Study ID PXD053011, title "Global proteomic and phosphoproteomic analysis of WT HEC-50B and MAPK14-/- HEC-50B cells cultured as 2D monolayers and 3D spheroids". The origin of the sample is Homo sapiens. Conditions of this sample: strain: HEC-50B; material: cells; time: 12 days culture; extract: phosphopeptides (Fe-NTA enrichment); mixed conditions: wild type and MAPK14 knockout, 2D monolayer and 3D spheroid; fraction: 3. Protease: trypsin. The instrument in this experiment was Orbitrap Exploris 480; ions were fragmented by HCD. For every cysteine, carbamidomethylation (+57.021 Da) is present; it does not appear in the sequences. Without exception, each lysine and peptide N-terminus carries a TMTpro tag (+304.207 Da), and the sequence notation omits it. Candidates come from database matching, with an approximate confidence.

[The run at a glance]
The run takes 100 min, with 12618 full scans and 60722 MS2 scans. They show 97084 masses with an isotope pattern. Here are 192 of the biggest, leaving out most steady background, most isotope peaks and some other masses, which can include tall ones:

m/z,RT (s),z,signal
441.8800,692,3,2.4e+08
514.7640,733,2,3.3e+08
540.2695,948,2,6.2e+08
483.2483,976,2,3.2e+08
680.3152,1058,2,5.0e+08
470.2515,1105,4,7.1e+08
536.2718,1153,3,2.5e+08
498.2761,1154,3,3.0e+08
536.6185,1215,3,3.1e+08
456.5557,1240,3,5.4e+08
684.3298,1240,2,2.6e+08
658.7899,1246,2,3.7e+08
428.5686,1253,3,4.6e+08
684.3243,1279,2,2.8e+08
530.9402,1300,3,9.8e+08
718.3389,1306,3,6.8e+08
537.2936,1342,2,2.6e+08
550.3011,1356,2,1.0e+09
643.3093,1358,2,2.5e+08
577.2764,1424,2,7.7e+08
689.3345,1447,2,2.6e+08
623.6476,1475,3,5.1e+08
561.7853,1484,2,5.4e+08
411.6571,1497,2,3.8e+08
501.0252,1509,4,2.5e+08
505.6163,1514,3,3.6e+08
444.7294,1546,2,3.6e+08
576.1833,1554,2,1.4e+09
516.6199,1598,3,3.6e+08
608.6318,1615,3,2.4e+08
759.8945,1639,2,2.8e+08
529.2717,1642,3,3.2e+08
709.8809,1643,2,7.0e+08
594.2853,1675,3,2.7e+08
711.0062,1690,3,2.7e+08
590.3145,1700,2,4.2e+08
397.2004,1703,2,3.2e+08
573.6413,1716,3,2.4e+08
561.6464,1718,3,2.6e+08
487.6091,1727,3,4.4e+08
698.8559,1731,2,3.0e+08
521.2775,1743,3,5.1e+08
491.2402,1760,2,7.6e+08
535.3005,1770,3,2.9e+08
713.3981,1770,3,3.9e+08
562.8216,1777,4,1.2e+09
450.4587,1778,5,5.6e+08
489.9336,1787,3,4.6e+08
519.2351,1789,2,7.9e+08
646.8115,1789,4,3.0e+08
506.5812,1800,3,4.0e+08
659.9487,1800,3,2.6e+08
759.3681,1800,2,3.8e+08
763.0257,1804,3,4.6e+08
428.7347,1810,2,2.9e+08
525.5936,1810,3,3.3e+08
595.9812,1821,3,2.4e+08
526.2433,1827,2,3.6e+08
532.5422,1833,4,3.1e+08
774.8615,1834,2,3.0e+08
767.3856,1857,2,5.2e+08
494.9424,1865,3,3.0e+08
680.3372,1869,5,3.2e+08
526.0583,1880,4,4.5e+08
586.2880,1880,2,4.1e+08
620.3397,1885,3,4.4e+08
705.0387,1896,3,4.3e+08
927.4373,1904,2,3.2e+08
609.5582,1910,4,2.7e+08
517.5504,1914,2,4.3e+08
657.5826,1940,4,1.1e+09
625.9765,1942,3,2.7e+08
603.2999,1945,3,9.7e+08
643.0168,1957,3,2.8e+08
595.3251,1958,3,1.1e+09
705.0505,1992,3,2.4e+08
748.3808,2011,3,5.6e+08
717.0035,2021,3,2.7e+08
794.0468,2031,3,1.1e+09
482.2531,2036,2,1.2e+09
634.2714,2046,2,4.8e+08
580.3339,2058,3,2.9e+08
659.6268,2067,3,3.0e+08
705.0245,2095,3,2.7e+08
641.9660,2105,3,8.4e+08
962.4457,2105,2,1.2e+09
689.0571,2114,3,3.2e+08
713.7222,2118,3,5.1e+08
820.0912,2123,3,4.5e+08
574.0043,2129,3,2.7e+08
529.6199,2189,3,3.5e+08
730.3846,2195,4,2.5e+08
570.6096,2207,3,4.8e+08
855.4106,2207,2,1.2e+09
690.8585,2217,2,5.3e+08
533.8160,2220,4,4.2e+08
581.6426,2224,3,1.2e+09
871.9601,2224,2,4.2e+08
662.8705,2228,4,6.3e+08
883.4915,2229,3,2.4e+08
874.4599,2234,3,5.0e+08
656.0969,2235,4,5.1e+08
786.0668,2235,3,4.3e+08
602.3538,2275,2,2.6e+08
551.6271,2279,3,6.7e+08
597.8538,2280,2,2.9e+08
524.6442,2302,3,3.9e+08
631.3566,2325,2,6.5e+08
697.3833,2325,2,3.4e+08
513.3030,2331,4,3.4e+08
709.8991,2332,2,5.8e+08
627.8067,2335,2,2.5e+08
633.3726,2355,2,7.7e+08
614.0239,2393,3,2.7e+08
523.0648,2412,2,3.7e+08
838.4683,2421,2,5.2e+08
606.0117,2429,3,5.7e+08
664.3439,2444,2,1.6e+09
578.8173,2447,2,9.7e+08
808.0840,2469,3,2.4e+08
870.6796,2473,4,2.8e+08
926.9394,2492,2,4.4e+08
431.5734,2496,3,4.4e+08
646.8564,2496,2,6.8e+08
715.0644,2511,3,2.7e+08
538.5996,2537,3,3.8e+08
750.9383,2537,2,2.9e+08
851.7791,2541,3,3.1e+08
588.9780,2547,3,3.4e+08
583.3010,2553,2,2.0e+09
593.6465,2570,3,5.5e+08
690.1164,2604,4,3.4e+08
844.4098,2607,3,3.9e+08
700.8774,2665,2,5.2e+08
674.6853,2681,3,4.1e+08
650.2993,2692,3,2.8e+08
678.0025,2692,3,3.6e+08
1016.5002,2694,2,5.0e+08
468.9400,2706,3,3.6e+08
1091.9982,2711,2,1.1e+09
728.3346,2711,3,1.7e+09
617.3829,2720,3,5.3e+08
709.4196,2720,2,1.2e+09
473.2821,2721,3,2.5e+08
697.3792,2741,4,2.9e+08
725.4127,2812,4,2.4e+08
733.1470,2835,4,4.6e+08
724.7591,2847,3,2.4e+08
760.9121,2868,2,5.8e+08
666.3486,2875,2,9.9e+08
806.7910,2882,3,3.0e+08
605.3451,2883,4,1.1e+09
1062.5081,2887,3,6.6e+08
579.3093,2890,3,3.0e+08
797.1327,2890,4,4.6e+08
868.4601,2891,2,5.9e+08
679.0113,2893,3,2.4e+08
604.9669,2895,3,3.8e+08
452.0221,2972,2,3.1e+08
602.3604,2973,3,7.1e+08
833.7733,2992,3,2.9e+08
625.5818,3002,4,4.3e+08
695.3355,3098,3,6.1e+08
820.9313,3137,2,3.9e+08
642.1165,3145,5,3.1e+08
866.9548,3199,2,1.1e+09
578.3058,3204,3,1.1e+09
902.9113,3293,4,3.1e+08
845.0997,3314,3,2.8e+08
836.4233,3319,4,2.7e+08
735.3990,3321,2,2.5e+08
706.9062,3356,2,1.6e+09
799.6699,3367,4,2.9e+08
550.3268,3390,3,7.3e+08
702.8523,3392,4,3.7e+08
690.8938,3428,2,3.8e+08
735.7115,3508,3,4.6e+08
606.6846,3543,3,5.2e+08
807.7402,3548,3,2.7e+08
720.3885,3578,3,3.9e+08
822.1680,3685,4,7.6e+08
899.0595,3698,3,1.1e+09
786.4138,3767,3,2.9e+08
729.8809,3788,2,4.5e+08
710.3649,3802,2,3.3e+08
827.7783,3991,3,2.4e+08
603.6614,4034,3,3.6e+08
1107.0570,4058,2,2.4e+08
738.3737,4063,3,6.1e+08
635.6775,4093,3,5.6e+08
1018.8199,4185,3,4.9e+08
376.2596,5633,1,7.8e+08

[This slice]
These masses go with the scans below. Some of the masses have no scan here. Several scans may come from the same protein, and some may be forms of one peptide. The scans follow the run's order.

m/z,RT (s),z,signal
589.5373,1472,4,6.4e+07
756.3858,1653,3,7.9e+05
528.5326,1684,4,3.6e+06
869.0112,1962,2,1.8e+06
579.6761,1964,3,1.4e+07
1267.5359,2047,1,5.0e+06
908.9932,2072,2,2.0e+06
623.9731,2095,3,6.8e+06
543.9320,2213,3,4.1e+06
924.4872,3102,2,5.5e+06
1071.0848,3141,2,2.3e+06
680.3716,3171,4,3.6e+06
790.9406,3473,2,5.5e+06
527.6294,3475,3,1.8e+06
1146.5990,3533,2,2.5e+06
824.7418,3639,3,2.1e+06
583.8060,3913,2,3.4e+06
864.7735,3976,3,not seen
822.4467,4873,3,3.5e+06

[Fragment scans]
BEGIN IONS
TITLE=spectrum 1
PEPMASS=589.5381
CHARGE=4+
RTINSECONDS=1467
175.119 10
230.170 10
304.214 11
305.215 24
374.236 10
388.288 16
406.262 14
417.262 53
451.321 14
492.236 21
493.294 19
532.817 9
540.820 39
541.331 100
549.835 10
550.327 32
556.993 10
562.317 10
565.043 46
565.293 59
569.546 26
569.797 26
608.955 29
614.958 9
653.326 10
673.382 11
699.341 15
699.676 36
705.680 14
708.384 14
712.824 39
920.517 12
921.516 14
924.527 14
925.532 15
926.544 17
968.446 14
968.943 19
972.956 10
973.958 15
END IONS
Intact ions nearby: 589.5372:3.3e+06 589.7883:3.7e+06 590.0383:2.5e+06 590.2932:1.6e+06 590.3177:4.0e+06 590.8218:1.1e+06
Proposed peptides: {"TSCSGSGERES(ph)PERK": "moderate", "TSCS(ph)GSGERESPERK": "very low", "TSCSGS(ph)GERESPERK": "very low"}
Peak assignments under the best match: y2^2 = 304.214, whole tag = 305.215, b1 = 406.262, y4^2 = 417.262, y1 = 451.321, b2 = 493.294, precursor-H3PO4^4 = 565.043, precursor-H3PO4^4 isotope = 565.293, b3 = 653.326, y8-NH3^2 = 699.341, b11-H3PO4^2 = 712.824

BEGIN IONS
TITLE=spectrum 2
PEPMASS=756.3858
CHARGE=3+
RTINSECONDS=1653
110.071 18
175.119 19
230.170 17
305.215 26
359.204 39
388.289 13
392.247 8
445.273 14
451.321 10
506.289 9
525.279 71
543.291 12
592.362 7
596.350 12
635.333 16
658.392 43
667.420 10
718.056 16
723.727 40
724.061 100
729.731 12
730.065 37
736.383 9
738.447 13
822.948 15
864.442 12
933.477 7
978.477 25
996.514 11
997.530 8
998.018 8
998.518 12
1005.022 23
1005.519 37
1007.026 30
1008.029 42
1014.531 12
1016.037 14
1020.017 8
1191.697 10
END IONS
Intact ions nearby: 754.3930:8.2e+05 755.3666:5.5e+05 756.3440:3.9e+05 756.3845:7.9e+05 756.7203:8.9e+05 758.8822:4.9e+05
Proposed peptides: {"SNETQNPHKPS(ph)PSR": "very high"}
Peak assignments: imm. H = 110.071, y1 = 175.119, whole tag = 305.215, y3 = 359.204, b1 = 392.247, b2 = 506.289, y5-H3PO4 = 525.279, y8-H3PO4^2 = 596.350, b3 = 635.333, internal PHK = 667.420, precursor-H3PO4^3 = 723.727, precursor-H3PO4^3 isotope = 724.061, b4 = 736.383, b9^2 = 822.948, b5 = 864.442, b6 = 978.477, y8-H3PO4 = 1191.697

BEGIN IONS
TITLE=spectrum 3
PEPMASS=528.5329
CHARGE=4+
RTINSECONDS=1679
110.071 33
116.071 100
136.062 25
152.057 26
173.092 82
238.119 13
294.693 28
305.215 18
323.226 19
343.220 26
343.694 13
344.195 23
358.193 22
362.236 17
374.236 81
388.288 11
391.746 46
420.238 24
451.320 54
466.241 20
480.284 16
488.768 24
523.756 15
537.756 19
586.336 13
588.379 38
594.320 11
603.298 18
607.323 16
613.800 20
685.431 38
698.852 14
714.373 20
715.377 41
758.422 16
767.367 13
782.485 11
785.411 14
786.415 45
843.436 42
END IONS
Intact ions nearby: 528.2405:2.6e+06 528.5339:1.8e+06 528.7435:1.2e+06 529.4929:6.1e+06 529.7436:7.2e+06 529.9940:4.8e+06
Proposed peptides: {"S(ph)PRPDHPGTPPHK": "very high"}
Peak assignments: imm. H = 110.071, y2^2 = 294.693, whole tag = 305.215, y3^2 = 343.220, y4^2 = 391.746, b5-H3PO4^2 = 420.238, y1 = 451.320, internal PRPD = 466.241, b6-H3PO4^2 = 488.768, b6^2 = 537.756, y2 = 588.379, internal PRPDH = 603.298, y3 = 685.431, y4 = 782.485

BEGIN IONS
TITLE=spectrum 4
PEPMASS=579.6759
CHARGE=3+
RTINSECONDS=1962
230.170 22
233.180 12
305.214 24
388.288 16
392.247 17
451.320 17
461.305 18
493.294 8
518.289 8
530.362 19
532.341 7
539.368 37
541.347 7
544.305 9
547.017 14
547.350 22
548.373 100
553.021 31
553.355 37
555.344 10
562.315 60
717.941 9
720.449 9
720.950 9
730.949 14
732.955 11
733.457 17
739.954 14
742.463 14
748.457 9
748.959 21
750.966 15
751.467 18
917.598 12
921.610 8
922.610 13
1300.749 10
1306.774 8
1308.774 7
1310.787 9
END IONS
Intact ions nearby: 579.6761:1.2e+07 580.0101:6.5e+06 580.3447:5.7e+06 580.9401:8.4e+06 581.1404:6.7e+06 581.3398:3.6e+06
Proposed peptides: {"STS(ph)PKPK": "very high"}
Peak assignments: whole tag = 305.214, b1 = 392.247, y1 = 451.320, b2 = 493.294, y2-H2O = 530.362, y4^2 = 539.368, precursor-H3PO4^3 = 547.017, precursor-H3PO4^3 isotope = 547.350, y2 = 548.373, b3-H3PO4 = 562.315

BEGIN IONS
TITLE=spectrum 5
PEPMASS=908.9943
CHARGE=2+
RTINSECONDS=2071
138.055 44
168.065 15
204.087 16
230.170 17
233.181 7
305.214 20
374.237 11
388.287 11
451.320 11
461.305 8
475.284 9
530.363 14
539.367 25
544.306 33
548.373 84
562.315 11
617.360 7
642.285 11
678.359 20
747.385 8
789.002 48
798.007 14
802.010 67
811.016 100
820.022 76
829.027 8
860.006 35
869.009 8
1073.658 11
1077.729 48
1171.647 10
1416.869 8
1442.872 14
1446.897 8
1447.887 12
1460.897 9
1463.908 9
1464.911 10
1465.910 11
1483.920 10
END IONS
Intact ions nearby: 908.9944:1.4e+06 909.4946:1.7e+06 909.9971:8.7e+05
Against scan 4, the neutral mass is about 79.97 Da heavier. Recurring here: scan 4's y1, y2 and y4^2.
Proposed peptides: {"S(ph)TS(ph)PKPK": "moderate", "ST(ph)S(ph)PKPK": "very low"}
Peak assignments under the best match: whole tag = 305.214, y1 = 451.320, b2-H3PO4 = 475.284, y2-H2O = 530.363, y4^2 = 539.367, y2 = 548.373, b3-H3PO4 = 642.285, precursor-H3PO4^2 = 860.006, y4 = 1077.729, b5-H3PO4 = 1171.647

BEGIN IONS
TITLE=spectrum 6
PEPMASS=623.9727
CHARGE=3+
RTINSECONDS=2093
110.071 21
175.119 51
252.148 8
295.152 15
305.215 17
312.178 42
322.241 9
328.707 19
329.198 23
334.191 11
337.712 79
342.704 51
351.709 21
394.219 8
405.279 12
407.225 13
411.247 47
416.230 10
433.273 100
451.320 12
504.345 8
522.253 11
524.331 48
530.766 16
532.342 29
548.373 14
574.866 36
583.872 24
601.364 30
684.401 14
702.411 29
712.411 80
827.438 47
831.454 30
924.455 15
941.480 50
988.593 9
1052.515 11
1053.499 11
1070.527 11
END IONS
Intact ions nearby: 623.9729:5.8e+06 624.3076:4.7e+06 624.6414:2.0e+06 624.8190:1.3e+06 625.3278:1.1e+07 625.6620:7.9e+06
Proposed peptides: {"QVS(ph)TENDSTLVHR": "high", "QVST(ph)ENDSTLVHR": "very low"}
Peak assignments under the best match: imm. H = 110.071, y1 = 175.119, y2-NH3 = 295.152, whole tag = 305.215, y2 = 312.178, y3-NH3 = 394.219, a1 = 405.279, y3 = 411.247, b1 = 433.273, a2 = 504.345, y4 = 524.331, b2 = 532.342, b3-H3PO4 = 601.364, b4-H3PO4 = 702.411, y6 = 712.411, y7 = 827.438, b5-H3PO4 = 831.454, y8-NH3 = 924.455, y8 = 941.480, y9-H2O = 1052.515, y9-NH3 = 1053.499, y9 = 1070.527

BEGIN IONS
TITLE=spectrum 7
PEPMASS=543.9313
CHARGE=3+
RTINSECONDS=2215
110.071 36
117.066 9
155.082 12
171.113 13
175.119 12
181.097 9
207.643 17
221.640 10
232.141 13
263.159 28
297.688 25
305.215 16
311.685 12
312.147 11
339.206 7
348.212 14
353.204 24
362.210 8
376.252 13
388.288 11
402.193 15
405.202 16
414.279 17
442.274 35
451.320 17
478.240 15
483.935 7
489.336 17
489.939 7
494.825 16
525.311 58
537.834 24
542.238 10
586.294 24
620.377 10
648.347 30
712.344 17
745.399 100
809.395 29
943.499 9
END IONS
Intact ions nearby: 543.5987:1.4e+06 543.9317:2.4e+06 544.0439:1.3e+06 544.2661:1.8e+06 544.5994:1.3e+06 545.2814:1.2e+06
Proposed peptides: {"ALMTSHGS(ph)VEGR isolated at M+1": "low", "ALMTS(ph)HGSVEGR isolated at M+1": "very low"}
Peak assignments under the best match: imm. H = 110.071, y1 = 175.119, y3^2 = 181.097, y2 = 232.141, whole tag = 305.215, b1 = 376.252, b2 = 489.336, y6-H3PO4 = 586.294, b3 = 620.377

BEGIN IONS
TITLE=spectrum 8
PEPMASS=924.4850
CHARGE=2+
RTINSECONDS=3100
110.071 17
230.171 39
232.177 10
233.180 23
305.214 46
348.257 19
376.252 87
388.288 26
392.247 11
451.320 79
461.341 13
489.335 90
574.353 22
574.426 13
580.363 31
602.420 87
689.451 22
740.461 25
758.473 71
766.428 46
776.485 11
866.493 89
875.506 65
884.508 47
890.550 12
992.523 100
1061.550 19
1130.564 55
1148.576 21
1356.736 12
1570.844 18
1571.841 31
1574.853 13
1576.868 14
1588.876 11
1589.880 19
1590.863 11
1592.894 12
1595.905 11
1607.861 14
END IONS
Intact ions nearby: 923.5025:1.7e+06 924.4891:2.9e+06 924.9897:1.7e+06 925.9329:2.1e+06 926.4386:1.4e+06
Proposed peptides: {"ALLSS(ph)PEGEEK": "very high"}
Peak assignments: whole tag = 305.214, a1 = 348.257, b1 = 376.252, y1 = 451.320, a2 = 461.341, b2 = 489.335, a3 = 574.426, y2 = 580.363, b3 = 602.420, b4 = 689.451, b5-H3PO4 = 758.473, y4 = 766.428, precursor-H3PO4^2 = 875.506, y6 = 992.523, y7-H3PO4 = 1061.550, y8-H3PO4 = 1148.576

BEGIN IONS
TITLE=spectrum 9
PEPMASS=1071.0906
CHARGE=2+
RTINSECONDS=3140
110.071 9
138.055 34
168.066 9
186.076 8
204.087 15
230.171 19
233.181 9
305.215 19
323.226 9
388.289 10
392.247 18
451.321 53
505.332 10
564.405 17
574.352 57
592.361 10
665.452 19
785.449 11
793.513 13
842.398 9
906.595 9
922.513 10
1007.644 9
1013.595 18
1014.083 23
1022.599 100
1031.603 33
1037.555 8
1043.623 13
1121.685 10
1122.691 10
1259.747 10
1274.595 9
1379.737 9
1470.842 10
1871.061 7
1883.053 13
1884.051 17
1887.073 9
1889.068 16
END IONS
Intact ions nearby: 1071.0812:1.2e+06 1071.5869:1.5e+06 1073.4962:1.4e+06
Proposed peptides: {"SLS(ph)PNHNTLQTLK": "very high"}
Peak assignments: imm. H = 110.071, whole tag = 305.215, b1 = 392.247, y1 = 451.321, b2 = 505.332, y2 = 564.405, b3-H3PO4 = 574.352, y3 = 665.452, b5-H3PO4 = 785.449, y4 = 793.513, y5 = 906.595, b6-H3PO4 = 922.513, y6 = 1007.644, y7 = 1121.685, y7 isotope = 1122.691

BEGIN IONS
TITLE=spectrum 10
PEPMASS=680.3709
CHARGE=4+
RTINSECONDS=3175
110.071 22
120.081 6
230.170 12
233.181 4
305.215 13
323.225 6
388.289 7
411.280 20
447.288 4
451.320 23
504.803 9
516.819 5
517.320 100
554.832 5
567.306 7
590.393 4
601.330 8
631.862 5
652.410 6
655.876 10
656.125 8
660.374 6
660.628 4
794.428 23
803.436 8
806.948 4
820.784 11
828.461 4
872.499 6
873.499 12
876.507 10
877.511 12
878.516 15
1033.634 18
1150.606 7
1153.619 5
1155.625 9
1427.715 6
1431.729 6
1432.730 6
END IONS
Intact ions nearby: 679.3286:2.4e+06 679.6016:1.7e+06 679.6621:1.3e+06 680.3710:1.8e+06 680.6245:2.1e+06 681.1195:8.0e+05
Proposed peptides: {"S(ph)KSDSYTLDPDTLRK": "low", "SKS(ph)DSYTLDPDTLRK": "low"}
Peak assignments under the best match: whole tag = 305.215, y4^2 = 411.280, b3-H3PO4^2 = 447.288, y1 = 451.320, b4-H3PO4^2 = 504.803, y6^2 = 517.320, y2-NH3 = 590.393, precursor-H3PO4^4 = 655.876, precursor-H3PO4^4 isotope = 656.125, b9-H3PO4^2 = 794.428, y11^2 = 806.948, y6 = 1033.634

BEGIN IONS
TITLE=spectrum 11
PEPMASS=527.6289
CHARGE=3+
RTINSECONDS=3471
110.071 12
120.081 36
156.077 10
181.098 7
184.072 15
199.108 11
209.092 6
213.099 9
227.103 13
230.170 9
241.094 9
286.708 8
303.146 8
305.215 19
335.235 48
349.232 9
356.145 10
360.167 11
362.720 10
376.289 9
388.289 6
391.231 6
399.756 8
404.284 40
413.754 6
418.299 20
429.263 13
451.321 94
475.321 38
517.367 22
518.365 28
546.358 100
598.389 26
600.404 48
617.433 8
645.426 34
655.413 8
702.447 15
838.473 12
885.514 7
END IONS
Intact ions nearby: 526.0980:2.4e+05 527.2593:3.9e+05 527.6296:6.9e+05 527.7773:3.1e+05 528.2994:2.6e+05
Proposed peptides: {"LGAVGGS(ph)GFK": "very high"}
Peak assignments: imm. F = 120.081, whole tag = 305.215, y4-H3PO4^2 = 362.720, y5-H3PO4^2 = 391.231, b1 = 418.299, y1 = 451.321, b2 = 475.321, a3 = 518.365, b3 = 546.358, y2 = 598.389, a4 = 617.433, b4 = 645.426, y3 = 655.413, b5 = 702.447, y6-H3PO4 = 838.473, b8-H3PO4 = 885.514

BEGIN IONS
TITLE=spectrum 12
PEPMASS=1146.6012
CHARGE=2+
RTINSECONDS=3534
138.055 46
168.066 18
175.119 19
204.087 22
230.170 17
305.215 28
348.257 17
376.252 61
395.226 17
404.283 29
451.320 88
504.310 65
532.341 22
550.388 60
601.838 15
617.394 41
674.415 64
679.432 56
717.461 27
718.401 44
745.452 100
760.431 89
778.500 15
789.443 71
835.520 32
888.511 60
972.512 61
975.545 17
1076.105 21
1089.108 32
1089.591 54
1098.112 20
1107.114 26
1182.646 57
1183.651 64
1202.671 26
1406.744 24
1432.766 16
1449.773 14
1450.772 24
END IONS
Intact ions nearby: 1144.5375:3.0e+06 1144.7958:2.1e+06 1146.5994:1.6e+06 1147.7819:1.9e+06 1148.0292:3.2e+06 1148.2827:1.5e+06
Proposed peptides: {"AQLGAPTS(ph)PIPDSAIVNTR": "high", "AQLGAPT(ph)SPIPDSAIVNTR": "very low"}
Peak assignments under the best match: y1 = 175.119, whole tag = 305.215, a1 = 348.257, b1 = 376.252, b2 = 504.310, b3 = 617.394, b4 = 674.415, a5 = 717.461, b5 = 745.452, y7 = 760.431, y9 = 972.512, y11 = 1182.646, y11 isotope = 1183.651, y14-H3PO4 = 1449.773, y14-H3PO4 isotope = 1450.772

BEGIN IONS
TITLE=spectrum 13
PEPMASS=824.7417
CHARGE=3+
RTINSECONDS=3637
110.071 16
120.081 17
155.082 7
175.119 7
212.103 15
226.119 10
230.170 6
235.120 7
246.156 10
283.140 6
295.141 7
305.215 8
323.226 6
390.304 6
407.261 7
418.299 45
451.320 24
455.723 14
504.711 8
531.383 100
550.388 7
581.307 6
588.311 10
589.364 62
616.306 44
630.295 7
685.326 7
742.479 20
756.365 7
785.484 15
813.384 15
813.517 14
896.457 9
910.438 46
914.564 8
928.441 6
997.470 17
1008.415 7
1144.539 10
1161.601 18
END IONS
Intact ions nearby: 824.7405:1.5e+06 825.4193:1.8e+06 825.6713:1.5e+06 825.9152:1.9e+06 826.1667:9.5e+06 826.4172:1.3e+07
Proposed peptides: {"LIPNATGTGTFSPGAS(ph)PGSEAR": "very high"}
Peak assignments: imm. F = 120.081, internal PG = 155.082, y1 = 175.119, internal PN = 212.103, internal PGA = 226.119, y2 = 246.156, internal PNA = 283.140, whole tag = 305.215, a1 = 390.304, b1 = 418.299, y10-H3PO4^2 = 455.723, y10^2 = 504.711, b2 = 531.383, y6 = 616.306, y7-H3PO4 = 685.326, b4 = 742.479, y8-H3PO4 = 756.365, y9-H3PO4 = 813.384, b5 = 813.517, y10-H3PO4 = 910.438, b6 = 914.564, y11-H3PO4 = 997.470, y10 = 1008.415, y12-H3PO4 = 1144.539

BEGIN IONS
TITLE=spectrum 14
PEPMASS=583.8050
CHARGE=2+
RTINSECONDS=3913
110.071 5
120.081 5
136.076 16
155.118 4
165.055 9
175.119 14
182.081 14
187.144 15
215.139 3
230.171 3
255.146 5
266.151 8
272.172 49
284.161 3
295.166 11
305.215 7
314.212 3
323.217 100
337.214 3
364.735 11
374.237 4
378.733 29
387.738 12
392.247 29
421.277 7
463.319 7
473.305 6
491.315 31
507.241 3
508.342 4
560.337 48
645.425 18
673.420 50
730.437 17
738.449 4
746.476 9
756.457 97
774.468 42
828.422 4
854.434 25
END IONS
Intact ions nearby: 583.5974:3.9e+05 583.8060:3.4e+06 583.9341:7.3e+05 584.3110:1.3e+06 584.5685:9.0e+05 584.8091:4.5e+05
Proposed peptides: {"SVS(ph)LTIY": "high"}
Peak assignments: imm. Y = 136.076, y1 = 182.081, y2 = 295.166, whole tag = 305.215, b1 = 392.247, a2 = 463.319, b2-H2O = 473.305, b2 = 491.315, b3-H3PO4 = 560.337, b4-H3PO4 = 673.420, b5-H3PO4 = 774.468, b5-H2O = 854.434

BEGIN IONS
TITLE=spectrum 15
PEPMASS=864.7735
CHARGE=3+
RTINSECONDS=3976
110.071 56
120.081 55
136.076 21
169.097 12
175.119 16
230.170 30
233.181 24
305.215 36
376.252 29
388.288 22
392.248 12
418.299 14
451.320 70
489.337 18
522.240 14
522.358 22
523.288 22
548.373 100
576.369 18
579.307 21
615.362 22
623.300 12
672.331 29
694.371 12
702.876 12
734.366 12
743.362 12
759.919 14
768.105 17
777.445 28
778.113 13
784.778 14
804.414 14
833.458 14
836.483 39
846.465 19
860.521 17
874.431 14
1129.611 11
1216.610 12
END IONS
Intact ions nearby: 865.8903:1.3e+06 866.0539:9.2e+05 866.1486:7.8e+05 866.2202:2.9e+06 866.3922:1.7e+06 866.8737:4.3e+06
Proposed peptides: {"SMPPSLETS(ph)PITDTDLAK isolated at M+1": "low", "SMPPSLET(ph)SPITDTDLAK isolated at M+1": "very low", "SMPPS(ph)LETSPITDTDLAK isolated at M+1": "very low", "SMPPSLETSPITDT(ph)DLAK isolated at M+1": "very low"}
Peak assignments under the best match: whole tag = 305.215, b1 = 392.248, y1 = 451.320, y2 = 522.358, b2 = 523.288, b9-H3PO4 = 1216.610

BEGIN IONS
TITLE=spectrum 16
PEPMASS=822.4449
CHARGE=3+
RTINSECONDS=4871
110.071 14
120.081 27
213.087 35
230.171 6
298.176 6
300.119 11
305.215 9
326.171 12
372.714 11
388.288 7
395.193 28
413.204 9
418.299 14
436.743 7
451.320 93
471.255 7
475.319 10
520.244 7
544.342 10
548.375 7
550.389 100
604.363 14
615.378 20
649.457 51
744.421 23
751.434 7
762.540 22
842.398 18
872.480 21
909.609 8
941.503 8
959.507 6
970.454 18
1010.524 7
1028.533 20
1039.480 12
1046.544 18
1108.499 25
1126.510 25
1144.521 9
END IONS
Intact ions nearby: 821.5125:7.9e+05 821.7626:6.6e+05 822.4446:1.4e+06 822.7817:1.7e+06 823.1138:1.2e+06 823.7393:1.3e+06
Proposed peptides: {"LGS(ph)AEQSSPDLSFLVVK": "very high"}
Peak assignments: imm. F = 120.081, internal PD = 213.087, internal SPD = 300.119, whole tag = 305.215, internal PDL = 326.171, internal SPDL = 413.204, b1 = 418.299, y1 = 451.320, b2 = 475.319, b3-H3PO4 = 544.342, y2 = 550.389, y8-NH3^2 = 604.363, b4-H3PO4 = 615.378, y3 = 649.457, b5-H3PO4 = 744.421, y4 = 762.540, b5 = 842.398, b6-H3PO4 = 872.480, y5 = 909.609, b7-H3PO4 = 959.507, b6 = 970.454, b7-H2O = 1039.480, b8-H3PO4 = 1046.544, b8-H2O = 1126.510, b8 = 1144.521

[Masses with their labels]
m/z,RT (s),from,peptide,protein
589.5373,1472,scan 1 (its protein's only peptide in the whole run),TSCSGSGERES(ph)PERK (site uncertain),ANKZF1 (rests on one peptide)
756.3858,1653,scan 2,SNETQNPHKPS(ph)PSR,PRIMPOL
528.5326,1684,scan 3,S(ph)PRPDHPGTPPHK,WEE1
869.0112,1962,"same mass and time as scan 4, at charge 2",STS(ph)PKPK,MYCBP2
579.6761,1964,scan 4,STS(ph)PKPK,MYCBP2
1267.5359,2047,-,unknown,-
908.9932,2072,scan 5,S(ph)TS(ph)PKPK (site uncertain),MYCBP2
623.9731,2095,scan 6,QVS(ph)TENDSTLVHR (site uncertain),MYCBP2
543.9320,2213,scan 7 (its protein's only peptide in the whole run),ALMTSHGS(ph)VEGR isolated at M+1 (only a guess),"ECT2, if the peptide is right (rests on one peptide)"
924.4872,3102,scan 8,ALLSS(ph)PEGEEK,MYCBP2
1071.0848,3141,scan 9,SLS(ph)PNHNTLQTLK,MYCBP2
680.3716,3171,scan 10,S(ph)KSDSYTLDPDTLRK (site uncertain),MYCBP2
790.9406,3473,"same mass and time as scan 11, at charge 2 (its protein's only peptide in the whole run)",LGAVGGS(ph)GFK,ELP1 (rests on one peptide)
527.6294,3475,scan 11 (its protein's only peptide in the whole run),LGAVGGS(ph)GFK,ELP1 (rests on one peptide)
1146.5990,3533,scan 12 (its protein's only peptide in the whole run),AQLGAPTS(ph)PIPDSAIVNTR (site uncertain),ANKZF1 (rests on one peptide)
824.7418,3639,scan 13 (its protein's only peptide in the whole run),LIPNATGTGTFSPGAS(ph)PGSEAR,PKN1 (rests on one peptide)
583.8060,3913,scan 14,SVS(ph)LTIY,WEE1
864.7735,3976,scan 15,SMPPSLETS(ph)PITDTDLAK isolated at M+1 (only a guess),"MYCBP2, if the peptide is right"
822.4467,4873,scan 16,LGS(ph)AEQSSPDLSFLVVK,PRIMPOL

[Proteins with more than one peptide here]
- Scans 1 and 12: 2 peptides of tRNA endonuclease ANKZF1 (ANKZF1, Q9H8Y5). These scans cover residues 46-60 and 668-686 of its 726 residues.
- Scans 2 and 16: 2 peptides of DNA-directed primase/polymerase protein (PRIMPOL, Q96LW4). These scans cover residues 253-269 and 489-502 of its 560 residues.
- Scans 3 and 14: 2 peptides of Wee1-like protein kinase (WEE1, P30291). These scans cover residues 165-177 and 640-646 of its 646 residues.
- Scans 4, 5, 6, 8, 9 and 10: 5 peptides of E3 ubiquitin-protein ligase MYCBP2 (MYCBP2, O75592). These scans cover residues 1622-1634, 2787-2799, 2869-2883, 2896-2902 and 3928-3938 of its 4678 residues. Scan 15 may belong here too.